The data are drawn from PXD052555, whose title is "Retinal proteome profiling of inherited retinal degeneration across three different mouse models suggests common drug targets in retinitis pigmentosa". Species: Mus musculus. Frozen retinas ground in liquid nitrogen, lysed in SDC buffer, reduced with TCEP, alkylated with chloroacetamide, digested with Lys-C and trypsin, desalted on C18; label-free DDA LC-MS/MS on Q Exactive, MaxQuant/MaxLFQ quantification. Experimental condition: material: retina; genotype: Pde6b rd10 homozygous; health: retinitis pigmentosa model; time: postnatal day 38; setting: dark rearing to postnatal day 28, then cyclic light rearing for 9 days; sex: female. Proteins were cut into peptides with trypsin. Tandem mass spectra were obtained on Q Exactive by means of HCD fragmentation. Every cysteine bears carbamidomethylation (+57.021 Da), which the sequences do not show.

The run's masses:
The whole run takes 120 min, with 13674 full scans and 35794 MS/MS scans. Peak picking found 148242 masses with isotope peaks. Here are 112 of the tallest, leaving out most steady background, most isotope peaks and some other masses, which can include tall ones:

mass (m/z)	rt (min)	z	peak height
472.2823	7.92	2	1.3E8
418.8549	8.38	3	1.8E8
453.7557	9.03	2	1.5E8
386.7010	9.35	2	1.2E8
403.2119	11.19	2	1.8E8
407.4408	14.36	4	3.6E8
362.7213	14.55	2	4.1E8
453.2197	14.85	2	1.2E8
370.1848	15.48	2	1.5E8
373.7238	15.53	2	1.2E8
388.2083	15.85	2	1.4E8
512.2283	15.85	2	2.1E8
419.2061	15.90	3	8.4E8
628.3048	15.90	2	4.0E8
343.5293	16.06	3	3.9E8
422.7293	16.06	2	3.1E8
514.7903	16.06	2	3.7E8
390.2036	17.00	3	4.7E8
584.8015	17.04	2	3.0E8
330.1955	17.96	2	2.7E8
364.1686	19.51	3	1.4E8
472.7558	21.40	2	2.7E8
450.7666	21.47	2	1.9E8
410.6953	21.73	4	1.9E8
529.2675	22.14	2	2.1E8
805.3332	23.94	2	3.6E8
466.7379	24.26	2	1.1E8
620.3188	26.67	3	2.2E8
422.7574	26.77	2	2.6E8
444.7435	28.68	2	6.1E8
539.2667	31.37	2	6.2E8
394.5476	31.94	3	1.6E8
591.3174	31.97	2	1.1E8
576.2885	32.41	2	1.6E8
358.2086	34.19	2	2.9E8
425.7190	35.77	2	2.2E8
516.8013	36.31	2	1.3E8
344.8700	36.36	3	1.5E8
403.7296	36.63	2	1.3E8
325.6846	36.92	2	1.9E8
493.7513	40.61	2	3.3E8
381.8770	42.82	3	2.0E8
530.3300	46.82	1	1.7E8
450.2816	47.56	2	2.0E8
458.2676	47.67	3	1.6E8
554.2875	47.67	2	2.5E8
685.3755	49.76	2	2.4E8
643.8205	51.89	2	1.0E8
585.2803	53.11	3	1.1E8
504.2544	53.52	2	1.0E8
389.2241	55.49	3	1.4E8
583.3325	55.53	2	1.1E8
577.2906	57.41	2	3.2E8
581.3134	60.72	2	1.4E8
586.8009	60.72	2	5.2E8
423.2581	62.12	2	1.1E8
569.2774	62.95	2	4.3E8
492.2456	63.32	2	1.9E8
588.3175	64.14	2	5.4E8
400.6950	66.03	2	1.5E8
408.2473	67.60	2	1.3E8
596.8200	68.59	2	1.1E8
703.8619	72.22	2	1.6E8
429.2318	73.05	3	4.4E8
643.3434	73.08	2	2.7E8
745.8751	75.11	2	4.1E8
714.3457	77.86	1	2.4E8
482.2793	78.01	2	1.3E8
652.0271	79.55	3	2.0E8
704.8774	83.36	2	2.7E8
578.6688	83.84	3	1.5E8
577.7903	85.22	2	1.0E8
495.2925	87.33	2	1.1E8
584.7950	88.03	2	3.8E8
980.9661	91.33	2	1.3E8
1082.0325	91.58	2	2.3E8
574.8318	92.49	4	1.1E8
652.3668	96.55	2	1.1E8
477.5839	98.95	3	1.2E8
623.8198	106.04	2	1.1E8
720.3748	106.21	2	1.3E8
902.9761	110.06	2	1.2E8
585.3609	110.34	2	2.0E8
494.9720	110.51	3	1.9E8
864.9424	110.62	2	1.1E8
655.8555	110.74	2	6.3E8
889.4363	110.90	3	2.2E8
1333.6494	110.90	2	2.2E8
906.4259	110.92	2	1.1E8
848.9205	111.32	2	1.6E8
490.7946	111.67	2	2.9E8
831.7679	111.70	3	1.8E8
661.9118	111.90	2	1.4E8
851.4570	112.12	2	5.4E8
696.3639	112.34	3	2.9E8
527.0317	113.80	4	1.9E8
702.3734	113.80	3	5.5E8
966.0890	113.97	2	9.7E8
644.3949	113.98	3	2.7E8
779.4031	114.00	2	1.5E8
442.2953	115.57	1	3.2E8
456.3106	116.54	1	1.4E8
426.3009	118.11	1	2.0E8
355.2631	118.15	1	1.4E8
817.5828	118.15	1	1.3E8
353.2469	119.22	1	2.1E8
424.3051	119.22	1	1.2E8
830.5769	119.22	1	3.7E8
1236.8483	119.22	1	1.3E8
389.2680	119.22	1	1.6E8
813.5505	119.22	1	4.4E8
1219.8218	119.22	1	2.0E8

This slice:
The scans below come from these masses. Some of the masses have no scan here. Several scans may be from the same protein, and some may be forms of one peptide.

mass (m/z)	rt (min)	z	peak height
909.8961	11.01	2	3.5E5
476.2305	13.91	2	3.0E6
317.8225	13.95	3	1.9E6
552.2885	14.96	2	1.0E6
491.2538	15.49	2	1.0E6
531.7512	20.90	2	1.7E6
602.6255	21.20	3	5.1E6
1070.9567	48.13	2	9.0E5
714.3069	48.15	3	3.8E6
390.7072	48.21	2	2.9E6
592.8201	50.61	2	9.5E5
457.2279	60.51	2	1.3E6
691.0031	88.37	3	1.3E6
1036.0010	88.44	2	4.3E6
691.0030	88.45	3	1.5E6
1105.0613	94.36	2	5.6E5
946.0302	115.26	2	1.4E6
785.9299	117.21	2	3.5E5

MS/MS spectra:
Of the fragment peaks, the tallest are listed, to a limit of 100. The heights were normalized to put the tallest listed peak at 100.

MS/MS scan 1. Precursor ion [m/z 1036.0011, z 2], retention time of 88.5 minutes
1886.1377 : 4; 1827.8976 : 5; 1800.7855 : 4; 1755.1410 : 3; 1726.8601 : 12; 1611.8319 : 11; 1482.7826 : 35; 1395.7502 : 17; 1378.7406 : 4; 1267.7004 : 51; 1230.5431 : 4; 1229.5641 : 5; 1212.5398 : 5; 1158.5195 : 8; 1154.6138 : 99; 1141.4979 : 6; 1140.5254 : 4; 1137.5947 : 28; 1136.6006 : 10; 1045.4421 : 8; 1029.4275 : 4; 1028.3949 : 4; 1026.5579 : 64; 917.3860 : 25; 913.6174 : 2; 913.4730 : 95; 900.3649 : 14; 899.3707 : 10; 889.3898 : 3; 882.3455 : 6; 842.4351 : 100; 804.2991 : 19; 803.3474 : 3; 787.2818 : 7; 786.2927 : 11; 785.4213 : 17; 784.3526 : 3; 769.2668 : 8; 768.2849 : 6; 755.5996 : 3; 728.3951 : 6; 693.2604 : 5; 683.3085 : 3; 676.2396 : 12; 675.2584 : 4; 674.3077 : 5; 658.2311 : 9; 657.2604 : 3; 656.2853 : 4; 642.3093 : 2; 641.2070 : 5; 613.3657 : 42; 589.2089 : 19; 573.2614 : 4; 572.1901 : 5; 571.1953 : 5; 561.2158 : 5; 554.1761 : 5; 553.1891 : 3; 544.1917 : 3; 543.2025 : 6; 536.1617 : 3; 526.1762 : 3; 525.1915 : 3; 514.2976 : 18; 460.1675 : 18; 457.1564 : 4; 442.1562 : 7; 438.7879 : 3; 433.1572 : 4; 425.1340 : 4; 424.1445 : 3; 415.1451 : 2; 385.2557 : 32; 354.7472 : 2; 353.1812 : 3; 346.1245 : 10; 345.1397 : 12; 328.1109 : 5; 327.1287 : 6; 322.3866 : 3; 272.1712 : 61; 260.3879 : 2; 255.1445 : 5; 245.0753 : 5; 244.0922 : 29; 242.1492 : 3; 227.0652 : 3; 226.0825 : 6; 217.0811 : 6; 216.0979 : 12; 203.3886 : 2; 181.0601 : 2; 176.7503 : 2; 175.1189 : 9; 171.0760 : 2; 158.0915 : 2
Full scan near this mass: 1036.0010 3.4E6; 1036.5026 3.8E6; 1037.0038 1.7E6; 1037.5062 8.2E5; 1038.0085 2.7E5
First choice: NETDESQIQLAGGDVELPR
Match confidence: 99%
Assigned peaks: y1-NH3 = 158.0915 | y1 = 175.1189 | a2 = 216.0979 | int. TD = 217.0811 | b2-H2O = 226.0825 | b2-NH3 = 227.0652 | int. QI = 242.1492 | b2 = 244.0922 | int. DE = 245.0753 | y2-NH3 = 255.1445 | y2 = 272.1712 | b3-H2O = 327.1287 | b3-NH3 = 328.1109 | b3 = 345.1397 | int. ETD = 346.1245 | y3 = 385.2557 | int. TDES = 433.1572 | b4-H2O = 442.1562 | b4 = 460.1675 | y4 = 514.2976 | a5 = 561.2158 | b5-H2O = 571.1953 | b5 = 589.2089 | y5 = 613.3657 | b6-H2O = 658.2311 | b6 = 676.2396 | y6 = 728.3951 | y7 = 785.4213 | b7-H2O = 786.2927 | b7 = 804.2991 | y8 = 842.4351 | a8 = 889.3898 | b8-H2O = 899.3707 | b8-NH3 = 900.3649 | y9 = 913.4730 | b8 = 917.3860 | y10 = 1026.5579 | b9 = 1045.4421 | y11-H2O = 1136.6006 | y11-NH3 = 1137.5947 | b10-H2O = 1140.5254 | b10-NH3 = 1141.4979 | y11 = 1154.6138 | b10 = 1158.5195 | b11-NH3 = 1212.5398 | b11 = 1229.5641 | y12 = 1267.7004 | y13-NH3 = 1378.7406 | y13 = 1395.7502 | y14 = 1482.7826 | y15 = 1611.8319 | y16 = 1726.8601 | y17 = 1827.8976

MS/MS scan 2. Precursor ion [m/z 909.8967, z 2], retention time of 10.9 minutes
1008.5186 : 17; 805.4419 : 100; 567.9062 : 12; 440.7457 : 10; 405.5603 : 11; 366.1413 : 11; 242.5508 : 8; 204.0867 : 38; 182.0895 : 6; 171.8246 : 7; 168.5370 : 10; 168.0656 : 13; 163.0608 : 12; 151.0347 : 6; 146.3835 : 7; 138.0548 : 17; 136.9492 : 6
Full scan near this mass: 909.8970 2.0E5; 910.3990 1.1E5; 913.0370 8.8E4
First choice: unidentified

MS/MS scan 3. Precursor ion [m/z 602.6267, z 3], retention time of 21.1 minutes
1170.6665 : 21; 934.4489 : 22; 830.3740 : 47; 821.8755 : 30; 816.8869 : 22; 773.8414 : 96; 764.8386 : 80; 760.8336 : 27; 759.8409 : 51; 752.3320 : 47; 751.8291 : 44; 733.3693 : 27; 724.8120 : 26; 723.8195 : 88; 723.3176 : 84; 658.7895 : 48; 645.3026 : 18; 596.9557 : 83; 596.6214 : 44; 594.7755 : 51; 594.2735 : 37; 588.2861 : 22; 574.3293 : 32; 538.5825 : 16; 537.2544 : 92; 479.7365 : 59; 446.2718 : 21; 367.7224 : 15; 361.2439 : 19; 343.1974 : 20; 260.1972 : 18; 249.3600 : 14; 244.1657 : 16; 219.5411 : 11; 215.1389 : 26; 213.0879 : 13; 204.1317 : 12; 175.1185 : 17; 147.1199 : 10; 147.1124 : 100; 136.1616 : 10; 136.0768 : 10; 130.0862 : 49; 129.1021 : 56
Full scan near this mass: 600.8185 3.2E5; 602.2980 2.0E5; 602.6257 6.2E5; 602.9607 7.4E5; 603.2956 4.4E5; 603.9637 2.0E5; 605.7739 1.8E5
First choice: RGETSGRVDDNEETIK
Match confidence: 90%
Assigned peaks: y1-H2O = 129.1021 | y1-NH3 = 130.0862 | y1 = 147.1124 | int. TI = 215.1389 | y2 = 260.1972 | y3 = 361.2439 | b9++ = 479.7365 | b10++ = 537.2544 | b11++ = 594.2735 | b11++ isotope = 594.7755 | precursor-H2O+++ = 596.6214 | precursor-NH3+++ = 596.9557 | b12++ = 658.7895 | b13++ = 723.3176 | b13++ isotope = 723.8195 | y6 = 733.3693 | b14-H2O++ = 764.8386 | b14++ = 773.8414 | b15-NH3++ = 821.8755 | b15++ = 830.3740

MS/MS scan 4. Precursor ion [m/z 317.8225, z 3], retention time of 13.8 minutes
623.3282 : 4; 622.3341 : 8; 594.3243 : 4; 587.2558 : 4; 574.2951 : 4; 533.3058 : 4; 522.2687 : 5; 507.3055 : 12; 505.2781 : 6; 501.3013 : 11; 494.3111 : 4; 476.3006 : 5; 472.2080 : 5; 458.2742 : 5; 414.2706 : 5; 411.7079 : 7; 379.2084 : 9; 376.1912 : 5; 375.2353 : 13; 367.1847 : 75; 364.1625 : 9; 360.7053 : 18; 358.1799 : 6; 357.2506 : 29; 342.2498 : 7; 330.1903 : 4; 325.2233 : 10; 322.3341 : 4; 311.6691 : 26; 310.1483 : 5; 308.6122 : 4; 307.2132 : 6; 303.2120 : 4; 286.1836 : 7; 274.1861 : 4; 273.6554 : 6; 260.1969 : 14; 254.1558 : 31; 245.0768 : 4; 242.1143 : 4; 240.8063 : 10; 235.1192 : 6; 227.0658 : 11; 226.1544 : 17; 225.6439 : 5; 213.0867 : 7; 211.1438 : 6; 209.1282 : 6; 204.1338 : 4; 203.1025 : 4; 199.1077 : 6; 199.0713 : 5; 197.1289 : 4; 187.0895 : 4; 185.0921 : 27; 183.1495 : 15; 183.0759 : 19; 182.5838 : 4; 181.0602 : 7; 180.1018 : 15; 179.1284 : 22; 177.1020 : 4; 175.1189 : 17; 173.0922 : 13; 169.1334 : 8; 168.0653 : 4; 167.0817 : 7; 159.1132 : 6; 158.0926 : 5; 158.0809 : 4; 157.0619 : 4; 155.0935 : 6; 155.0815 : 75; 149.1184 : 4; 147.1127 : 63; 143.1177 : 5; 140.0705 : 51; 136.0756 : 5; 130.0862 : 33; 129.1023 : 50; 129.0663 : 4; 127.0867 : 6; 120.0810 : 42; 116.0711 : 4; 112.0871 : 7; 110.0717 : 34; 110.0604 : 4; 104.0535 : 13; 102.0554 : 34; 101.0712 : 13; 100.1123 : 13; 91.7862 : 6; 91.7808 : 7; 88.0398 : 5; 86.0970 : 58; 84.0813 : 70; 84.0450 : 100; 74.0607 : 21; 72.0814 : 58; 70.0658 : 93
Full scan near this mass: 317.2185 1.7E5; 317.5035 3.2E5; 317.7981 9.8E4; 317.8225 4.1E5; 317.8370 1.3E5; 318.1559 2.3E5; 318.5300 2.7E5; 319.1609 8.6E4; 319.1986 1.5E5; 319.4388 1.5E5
First choice: EAEDGFRK
Match confidence: 99%
Assigned peaks: y1++ = 74.0607 | immonium E-H2O = 84.0450 | immonium K-NH3 = 84.0813 | immonium D = 88.0398 | a1 = 102.0554 | immonium R-NH3 = 112.0871 | immonium F = 120.0810 | y1-H2O = 129.1023 | y1-NH3 = 130.0862 | y1 = 147.1127 | a2 = 173.0922 | b2-H2O = 183.0759 | y3++ = 225.6439 | y4++ = 254.1558 | y2-NH3 = 286.1836 | y2 = 303.2120 | y5++ = 311.6691 | y6-H2O++ = 367.1847 | y6++ = 376.1912 | y7++ = 411.7079 | y4 = 507.3055 | y5 = 622.3341
Likely also present: KPVQSGPLK/3 at m/z 318.53, with b2 = 226.1544 | y2 = 260.1969 | b3 = 325.2233 | y3 = 357.2506 | y4 = 414.2706 | y5 = 501.3013

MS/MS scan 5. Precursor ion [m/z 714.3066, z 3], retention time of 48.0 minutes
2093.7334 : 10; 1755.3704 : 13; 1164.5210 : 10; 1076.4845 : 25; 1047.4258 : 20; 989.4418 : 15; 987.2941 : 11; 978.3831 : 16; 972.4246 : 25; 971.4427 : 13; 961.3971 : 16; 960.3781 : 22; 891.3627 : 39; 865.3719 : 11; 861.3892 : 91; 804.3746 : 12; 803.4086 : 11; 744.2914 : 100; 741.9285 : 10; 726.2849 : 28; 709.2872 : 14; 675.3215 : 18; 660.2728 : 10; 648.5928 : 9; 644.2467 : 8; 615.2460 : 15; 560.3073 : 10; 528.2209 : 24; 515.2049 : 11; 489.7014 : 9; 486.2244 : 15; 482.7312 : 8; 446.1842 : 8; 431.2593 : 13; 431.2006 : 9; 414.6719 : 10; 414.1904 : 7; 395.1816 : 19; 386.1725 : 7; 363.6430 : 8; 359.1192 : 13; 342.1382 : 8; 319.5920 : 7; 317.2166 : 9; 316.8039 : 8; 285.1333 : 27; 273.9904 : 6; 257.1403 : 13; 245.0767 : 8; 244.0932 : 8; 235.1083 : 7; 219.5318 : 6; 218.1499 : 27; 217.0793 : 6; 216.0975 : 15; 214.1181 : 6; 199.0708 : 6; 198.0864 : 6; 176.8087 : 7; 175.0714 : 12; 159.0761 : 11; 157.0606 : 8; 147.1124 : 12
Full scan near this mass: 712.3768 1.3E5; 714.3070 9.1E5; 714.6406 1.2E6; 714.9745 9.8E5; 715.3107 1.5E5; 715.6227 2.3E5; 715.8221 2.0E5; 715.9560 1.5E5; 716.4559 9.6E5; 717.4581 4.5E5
First choice: HFQDSEFSSSQGEDENVAK
Match confidence: 99%
Assigned peaks: y1 = 147.1124 | int. SS-H2O = 157.0606 | int. SS = 175.0714 | int. SQ-H2O = 198.0864 | int. SE-H2O = 199.0708 | int. NV = 214.1181 | int. SQ = 216.0975 | int. SE = 217.0793 | y2 = 218.1499 | int. FS = 235.1083 | int. QD = 244.0932 | int. ED = 245.0767 | a2 = 257.1403 | b2 = 285.1333 | y3 = 317.2166 | int. DEN = 359.1192 | b6-H2O++ = 363.6430 | b3-H2O = 395.1816 | y8++ = 431.2006 | y4 = 431.2593 | b7++ = 446.1842 | y9-H2O++ = 486.2244 | b8++ = 489.7014 | b4 = 528.2209 | y5 = 560.3073 | b5 = 615.2460 | b12-H2O++ = 660.2728 | y6 = 675.3215 | b6-H2O = 726.2849 | b6 = 744.2914 | y7 = 804.3746 | y8 = 861.3892 | b7 = 891.3627 | b8-H2O = 960.3781 | y9-H2O = 971.4427 | y9-NH3 = 972.4246 | b8 = 978.3831 | y9 = 989.4418 | b9-H2O = 1047.4258 | y10 = 1076.4845

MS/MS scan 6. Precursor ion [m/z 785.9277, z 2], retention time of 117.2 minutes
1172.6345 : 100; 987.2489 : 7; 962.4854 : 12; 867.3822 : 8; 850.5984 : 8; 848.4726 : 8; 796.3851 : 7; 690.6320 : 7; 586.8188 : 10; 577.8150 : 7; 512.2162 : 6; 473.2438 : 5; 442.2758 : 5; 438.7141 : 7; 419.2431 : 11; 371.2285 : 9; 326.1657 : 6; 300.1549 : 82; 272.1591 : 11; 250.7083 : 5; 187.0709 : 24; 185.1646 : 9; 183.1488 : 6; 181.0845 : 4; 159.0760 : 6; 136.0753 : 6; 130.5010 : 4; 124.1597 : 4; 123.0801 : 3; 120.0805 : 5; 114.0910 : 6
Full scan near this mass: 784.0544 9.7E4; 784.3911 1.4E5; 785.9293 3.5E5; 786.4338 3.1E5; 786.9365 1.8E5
First choice: GELVPLDTVLDMLR
Match confidence: 90%
Assigned peaks: a2 = 159.0760 | b2 = 187.0709 | a3 = 272.1591 | b3 = 300.1549 | y3 = 419.2431 | int. LDML = 473.2438 | y10-H2O++ = 577.8150 | y10++ = 586.8188 | y10 = 1172.6345

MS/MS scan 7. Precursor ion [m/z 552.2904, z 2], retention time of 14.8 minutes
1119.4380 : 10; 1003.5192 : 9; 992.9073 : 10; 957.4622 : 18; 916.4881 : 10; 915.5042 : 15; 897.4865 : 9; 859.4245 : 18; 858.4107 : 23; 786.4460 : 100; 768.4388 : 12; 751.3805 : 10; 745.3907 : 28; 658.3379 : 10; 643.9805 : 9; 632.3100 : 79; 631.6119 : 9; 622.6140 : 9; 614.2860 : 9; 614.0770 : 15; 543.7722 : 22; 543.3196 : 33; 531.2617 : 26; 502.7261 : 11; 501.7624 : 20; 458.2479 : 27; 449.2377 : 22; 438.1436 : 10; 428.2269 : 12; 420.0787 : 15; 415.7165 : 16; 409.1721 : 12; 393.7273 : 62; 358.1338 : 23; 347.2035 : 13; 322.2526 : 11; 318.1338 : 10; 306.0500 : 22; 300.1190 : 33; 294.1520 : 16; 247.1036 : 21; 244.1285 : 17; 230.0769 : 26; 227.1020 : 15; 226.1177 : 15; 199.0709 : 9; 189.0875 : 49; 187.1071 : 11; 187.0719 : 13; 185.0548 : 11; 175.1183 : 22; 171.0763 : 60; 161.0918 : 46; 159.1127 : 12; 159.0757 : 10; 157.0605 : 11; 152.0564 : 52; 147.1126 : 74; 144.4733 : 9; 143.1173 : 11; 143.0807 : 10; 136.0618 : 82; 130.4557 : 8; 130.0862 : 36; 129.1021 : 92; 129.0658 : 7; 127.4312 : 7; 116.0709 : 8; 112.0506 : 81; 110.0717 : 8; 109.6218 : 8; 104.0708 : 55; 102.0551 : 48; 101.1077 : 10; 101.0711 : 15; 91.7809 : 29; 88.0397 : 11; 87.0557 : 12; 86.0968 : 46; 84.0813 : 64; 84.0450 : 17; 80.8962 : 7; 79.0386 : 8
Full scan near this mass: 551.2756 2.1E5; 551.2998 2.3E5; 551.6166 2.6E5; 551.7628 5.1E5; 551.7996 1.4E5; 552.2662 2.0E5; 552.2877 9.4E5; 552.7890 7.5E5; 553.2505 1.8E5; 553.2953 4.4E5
First choice: TSEPSREGLK
Match confidence: 90%
Assigned peaks: immonium E-H2O = 84.0450 | immonium K-NH3 = 84.0813 | immonium L/I = 86.0968 | immonium K = 101.1077 | immonium E = 102.0551 | y1-H2O = 129.1021 | y1-NH3 = 130.0862 | y1 = 147.1126 | a2 = 161.0918 | b2-H2O = 171.0763 | b2 = 189.0875 | b3-H2O = 300.1190 | b3 = 318.1338 | y7++ = 393.7273 | y8-H2O++ = 449.2377 | y8++ = 458.2479 | y9++ = 501.7624 | precursor-NH3++ = 543.7722 | y7-H2O = 768.4388 | y7 = 786.4460 | y8-H2O = 897.4865 | b9 = 957.4622

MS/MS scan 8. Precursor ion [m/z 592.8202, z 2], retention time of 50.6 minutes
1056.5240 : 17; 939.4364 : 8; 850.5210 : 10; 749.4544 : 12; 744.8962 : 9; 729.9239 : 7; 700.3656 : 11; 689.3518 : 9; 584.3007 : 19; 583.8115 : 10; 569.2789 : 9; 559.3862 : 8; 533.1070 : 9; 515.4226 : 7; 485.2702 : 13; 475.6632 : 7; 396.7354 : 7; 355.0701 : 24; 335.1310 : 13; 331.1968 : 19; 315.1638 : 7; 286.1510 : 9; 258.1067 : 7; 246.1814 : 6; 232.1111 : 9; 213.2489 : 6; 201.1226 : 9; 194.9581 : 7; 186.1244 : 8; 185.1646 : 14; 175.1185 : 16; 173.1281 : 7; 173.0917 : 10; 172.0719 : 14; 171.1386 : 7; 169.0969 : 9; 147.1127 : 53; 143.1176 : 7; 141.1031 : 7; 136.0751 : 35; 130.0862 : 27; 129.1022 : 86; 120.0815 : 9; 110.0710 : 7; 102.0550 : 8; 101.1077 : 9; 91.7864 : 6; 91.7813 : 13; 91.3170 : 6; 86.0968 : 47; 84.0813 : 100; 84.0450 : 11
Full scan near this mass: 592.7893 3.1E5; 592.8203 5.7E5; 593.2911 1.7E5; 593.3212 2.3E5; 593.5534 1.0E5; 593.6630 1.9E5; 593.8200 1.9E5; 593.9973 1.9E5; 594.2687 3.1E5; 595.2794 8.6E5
First choice: KGEAVGFYSVK
Match confidence: 99%
Assigned peaks: immonium E-H2O = 84.0450 | immonium K-NH3 = 84.0813 | a1 = 101.1077 | immonium E = 102.0550 | immonium F = 120.0815 | y1-H2O = 129.1022 | y1-NH3 = 130.0862 | immonium Y = 136.0751 | y1 = 147.1127 | b2-NH3 = 169.0969 | b2 = 186.1244 | y2 = 246.1814 | int. GEA = 258.1067 | b3 = 315.1638 | b5 = 485.2702 | precursor-H2O++ = 583.8115 | precursor-NH3++ = 584.3007 | b7 = 689.3518 | y6 = 700.3656 | y10 = 1056.5240

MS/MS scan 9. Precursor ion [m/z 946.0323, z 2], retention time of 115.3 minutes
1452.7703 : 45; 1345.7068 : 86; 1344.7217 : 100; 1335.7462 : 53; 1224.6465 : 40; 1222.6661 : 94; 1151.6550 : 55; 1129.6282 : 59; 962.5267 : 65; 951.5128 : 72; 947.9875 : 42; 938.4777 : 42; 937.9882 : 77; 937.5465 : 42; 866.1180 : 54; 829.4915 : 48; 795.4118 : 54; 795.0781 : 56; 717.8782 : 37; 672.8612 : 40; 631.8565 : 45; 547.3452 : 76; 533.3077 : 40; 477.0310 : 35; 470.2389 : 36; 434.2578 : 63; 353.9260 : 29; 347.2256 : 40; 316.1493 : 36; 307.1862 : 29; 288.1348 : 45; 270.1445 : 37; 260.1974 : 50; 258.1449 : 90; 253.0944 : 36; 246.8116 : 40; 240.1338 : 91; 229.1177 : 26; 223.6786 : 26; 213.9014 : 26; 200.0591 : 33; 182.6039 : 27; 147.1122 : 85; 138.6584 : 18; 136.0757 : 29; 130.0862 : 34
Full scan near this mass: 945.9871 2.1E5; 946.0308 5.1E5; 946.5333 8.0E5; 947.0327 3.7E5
First choice: ASVLGQLASLPGLDLSSLK with a sodium ion in place of a proton (+21.982 Da); the site is not settled
Match confidence: 90%
Assigned peaks: y1-NH3 = 130.0862 | y1 = 147.1122 | b3-H2O = 240.1338 | b3 = 258.1449 | y2 = 260.1974 | y3 = 347.2256 | y4 = 434.2578 | y5 = 547.3452 | y9 = 951.5128 | y12 = 1222.6661 | y13 = 1335.7462 | b14 = 1344.7217

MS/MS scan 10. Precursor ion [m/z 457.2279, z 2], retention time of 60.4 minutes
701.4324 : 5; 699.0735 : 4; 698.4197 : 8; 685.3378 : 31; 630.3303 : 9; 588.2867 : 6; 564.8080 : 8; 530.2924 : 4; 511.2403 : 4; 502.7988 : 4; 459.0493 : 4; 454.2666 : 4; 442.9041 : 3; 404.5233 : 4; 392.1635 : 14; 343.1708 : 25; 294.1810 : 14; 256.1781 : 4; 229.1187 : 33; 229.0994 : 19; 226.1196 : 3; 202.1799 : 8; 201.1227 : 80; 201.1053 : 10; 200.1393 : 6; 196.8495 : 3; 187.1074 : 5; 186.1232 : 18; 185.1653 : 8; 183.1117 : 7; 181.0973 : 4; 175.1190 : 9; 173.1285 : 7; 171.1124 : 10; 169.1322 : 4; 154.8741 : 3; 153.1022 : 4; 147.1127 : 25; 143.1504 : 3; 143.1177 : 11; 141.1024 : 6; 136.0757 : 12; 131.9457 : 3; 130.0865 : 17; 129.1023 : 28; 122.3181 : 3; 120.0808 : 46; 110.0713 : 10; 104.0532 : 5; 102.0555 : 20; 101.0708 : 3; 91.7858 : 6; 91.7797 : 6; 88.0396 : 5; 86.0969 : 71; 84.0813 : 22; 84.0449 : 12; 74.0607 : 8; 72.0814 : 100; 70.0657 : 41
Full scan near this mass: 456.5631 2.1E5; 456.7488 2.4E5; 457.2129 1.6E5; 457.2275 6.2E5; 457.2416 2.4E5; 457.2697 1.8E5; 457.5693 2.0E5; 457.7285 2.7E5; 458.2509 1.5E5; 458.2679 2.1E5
First choice: VEPMYFK
Match confidence: 80%
Assigned peaks: immonium P = 70.0657 | immonium V = 72.0814 | immonium E-H2O = 84.0449 | immonium K-NH3 = 84.0813 | immonium E = 102.0555 | immonium M = 104.0532 | immonium F = 120.0808 | y1-H2O = 129.1023 | y1-NH3 = 130.0865 | immonium Y = 136.0757 | y1 = 147.1127 | int. PM-CO = 201.1053 | a2 = 201.1227 | int. PM = 229.0994 | b2 = 229.1187 | y2 = 294.1810 | y5++ = 343.1708 | int. PMY = 392.1635 | y4 = 588.2867 | y5 = 685.3378

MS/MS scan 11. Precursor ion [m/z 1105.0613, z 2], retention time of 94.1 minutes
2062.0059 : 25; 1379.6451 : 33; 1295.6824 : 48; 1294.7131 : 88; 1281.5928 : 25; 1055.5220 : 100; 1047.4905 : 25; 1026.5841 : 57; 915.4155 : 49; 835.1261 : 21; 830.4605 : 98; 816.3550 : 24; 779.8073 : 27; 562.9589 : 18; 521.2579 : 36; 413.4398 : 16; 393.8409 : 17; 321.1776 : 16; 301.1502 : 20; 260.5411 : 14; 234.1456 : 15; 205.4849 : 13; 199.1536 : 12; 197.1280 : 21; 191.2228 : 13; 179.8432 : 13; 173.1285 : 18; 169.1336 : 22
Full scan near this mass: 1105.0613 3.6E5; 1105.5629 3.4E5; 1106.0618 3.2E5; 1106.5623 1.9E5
First choice: VPPFNSSGEPGNPVPLVAESSK
Match confidence: 90%
Assigned peaks: a2 = 169.1336 | b2 = 197.1280 | y2 = 234.1456 | y3 = 321.1776 | y5 = 521.2579 | y8 = 830.4605 | b9 = 915.4155 | y10 = 1026.5841 | y21++ = 1055.5220 | y13 = 1294.7131 | b14 = 1379.6451

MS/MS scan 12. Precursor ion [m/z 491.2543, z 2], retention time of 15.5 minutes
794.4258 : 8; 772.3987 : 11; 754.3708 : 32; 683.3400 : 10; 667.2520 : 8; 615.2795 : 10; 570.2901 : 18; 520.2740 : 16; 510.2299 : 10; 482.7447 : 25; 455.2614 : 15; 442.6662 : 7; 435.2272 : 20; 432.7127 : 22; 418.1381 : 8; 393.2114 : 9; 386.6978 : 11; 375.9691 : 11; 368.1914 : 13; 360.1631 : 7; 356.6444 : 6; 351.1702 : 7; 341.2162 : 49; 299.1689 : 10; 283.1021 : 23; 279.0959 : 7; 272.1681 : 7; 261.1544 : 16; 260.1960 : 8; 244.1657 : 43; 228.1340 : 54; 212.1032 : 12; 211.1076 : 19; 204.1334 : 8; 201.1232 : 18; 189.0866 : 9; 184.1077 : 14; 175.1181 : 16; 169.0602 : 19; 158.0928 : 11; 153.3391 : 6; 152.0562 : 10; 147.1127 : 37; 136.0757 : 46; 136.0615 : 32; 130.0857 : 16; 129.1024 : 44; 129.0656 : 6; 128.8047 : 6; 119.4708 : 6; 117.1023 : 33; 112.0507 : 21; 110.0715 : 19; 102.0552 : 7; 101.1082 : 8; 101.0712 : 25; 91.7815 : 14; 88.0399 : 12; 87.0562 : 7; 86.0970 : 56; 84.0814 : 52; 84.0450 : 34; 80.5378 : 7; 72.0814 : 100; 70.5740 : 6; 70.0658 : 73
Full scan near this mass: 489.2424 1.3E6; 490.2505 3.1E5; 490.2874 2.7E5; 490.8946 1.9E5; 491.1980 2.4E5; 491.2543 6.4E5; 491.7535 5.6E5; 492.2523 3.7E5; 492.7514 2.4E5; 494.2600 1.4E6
First choice: VQAYSTAGGK
Match confidence: 99%
Assigned peaks: immonium V = 72.0814 | immonium Q-NH3 = 84.0450 | immonium K-NH3 = 84.0814 | immonium Q = 101.0712 | immonium K = 101.1082 | y1-H2O = 129.1024 | y1-NH3 = 130.0857 | immonium Y = 136.0757 | y1 = 147.1127 | y2 = 204.1334 | b2-NH3 = 211.1076 | b2 = 228.1340 | y3 = 261.1544 | b3 = 299.1689 | y9-H2O++ = 432.7127 | precursor-NH3++ = 482.7447 | y6 = 520.2740 | y7 = 683.3400 | y8 = 754.3708

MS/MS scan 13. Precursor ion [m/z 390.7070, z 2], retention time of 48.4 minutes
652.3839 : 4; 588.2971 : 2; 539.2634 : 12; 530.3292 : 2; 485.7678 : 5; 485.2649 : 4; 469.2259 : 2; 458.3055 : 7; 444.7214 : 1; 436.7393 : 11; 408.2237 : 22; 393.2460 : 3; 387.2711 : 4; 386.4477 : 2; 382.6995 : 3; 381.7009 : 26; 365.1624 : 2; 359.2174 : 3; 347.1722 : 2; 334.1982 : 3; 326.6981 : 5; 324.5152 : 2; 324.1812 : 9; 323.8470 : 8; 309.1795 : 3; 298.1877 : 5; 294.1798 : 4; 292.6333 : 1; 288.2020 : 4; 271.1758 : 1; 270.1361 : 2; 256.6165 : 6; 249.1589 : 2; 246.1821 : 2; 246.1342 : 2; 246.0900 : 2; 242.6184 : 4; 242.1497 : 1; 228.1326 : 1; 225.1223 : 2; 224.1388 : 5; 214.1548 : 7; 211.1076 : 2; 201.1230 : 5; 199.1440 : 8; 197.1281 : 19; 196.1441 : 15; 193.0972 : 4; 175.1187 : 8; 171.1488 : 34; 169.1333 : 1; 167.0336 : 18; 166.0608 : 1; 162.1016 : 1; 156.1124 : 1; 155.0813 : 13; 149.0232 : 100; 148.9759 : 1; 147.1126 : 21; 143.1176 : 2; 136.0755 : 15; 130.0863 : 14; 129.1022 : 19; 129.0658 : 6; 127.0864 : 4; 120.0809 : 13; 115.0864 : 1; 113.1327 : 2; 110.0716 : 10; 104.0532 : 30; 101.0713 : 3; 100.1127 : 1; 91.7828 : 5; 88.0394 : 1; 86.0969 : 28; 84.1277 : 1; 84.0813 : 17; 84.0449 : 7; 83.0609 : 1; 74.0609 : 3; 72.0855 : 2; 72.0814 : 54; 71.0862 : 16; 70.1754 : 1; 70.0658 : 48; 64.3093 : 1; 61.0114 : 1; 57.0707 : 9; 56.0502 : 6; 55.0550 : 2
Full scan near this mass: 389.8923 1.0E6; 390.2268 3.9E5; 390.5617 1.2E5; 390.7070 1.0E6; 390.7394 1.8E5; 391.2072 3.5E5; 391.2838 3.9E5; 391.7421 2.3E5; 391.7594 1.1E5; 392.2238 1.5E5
First choice: QIMGGFK
Match confidence: 90%
Assigned peaks: immonium Q-NH3 = 84.0449 | immonium K-NH3 = 84.0813 | immonium L/I = 86.0969 | a1 = 101.0713 | immonium M = 104.0532 | immonium F = 120.0809 | y1-H2O = 129.1022 | y1-NH3 = 130.0863 | y1 = 147.1126 | a2 = 214.1548 | b2-H2O = 224.1388 | b2-NH3 = 225.1223 | b2 = 242.1497 | int. MGG = 246.0900 | y5++ = 270.1361 | y2 = 294.1798 | precursor-H2O++ = 381.7009 | y4 = 408.2237 | b5-H2O = 469.2259 | y5 = 539.2634

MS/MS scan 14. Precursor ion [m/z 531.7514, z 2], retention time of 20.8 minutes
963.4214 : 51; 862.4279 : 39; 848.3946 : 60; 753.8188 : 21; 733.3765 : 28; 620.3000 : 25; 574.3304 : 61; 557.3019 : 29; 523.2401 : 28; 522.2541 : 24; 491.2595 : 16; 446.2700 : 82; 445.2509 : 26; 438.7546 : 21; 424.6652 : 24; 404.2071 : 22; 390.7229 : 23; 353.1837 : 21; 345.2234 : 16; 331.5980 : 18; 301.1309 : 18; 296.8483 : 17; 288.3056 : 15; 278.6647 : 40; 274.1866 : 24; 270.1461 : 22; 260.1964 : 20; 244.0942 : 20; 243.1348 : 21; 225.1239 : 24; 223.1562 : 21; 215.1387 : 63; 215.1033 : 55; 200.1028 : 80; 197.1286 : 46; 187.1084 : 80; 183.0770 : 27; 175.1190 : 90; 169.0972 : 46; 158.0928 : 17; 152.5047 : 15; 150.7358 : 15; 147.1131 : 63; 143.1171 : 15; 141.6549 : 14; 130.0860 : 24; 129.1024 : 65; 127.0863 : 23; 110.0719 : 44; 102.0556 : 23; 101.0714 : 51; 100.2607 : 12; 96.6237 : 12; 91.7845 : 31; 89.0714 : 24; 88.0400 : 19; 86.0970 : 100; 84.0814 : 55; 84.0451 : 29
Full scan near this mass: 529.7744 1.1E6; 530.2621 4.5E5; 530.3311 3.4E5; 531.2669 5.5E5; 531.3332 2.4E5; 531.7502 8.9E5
Against scan 3, this peptide measures about 743.37 Da lighter. Recurring here: that scan's y1, y2 and y6.
First choice: VDDNEETIK
Match confidence: 99%
Assigned peaks: immonium E-H2O = 84.0451 | immonium K-NH3 = 84.0814 | immonium L/I = 86.0970 | immonium D = 88.0400 | immonium E = 102.0556 | y1-H2O = 129.1024 | y1-NH3 = 130.0860 | y1 = 147.1131 | a2 = 187.1084 | b2 = 215.1033 | y2 = 260.1964 | precursor-NH3++ = 523.2401 | y6 = 733.3765 | y7 = 848.3946 | y8 = 963.4214

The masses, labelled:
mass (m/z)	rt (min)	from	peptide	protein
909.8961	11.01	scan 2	unknown	-
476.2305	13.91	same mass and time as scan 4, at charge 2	EAEDGFRK	Pacsin1 (or a close relative)
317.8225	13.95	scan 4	EAEDGFRK	Pacsin1 (or a close relative)
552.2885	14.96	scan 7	TSEPSREGLK	Fam169a
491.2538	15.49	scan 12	VQAYSTAGGK	Gja1
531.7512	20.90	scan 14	VDDNEETIK	Ak1
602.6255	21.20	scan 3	RGETSGRVDDNEETIK	Ak1
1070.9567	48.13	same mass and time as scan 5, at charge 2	HFQDSEFSSSQGEDENVAK	Fam169a
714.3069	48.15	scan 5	HFQDSEFSSSQGEDENVAK	Fam169a
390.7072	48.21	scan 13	QIMGGFK	Pacsin1
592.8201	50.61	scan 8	KGEAVGFYSVK	Fam169a
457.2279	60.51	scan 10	VEPMYFK (uncertain)	Cygb, if the peptide is right
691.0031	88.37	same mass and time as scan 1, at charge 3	NETDESQIQLAGGDVELPR	Cplx3
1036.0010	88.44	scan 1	NETDESQIQLAGGDVELPR	Cplx3
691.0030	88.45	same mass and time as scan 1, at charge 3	NETDESQIQLAGGDVELPR	Cplx3
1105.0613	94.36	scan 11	VPPFNSSGEPGNPVPLVAESSK	Fam169a
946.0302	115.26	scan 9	ASVLGQLASLPGLDLSSLK, carrying a sodium ion in place of a proton (+21.982 Da) at an undetermined site	Cplx3
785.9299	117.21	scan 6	GELVPLDTVLDMLR	Ak1

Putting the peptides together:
- Scans 1 and 9: 2 peptides of Complexin-3 (Cplx3, Q8R1B5). These scans cover residues 85-103 and 120-138 of its 158 residues.
- Scans 3, 6 and 14: 3 peptides of Adenylate kinase isoenzyme 1 (Ak1, Q9R0Y5). These scans cover residues 64-77 and 132-147 of its 194 residues.
- Scans 4 and 13: 2 peptides of Protein kinase C and casein kinase substrate in neurons protein 1 (Pacsin1, Q61644). These scans cover residues 121-127 and 131-138 of its 441 residues. 1 of the peptides could also come from a close relative.
- Scans 5, 7, 8 and 11: 4 peptides of Soluble lamin-associated protein of 75 kDa (Fam169a, Q5XG69). These scans cover residues 96-105, 151-161, 339-357 and 456-477 of its 665 residues.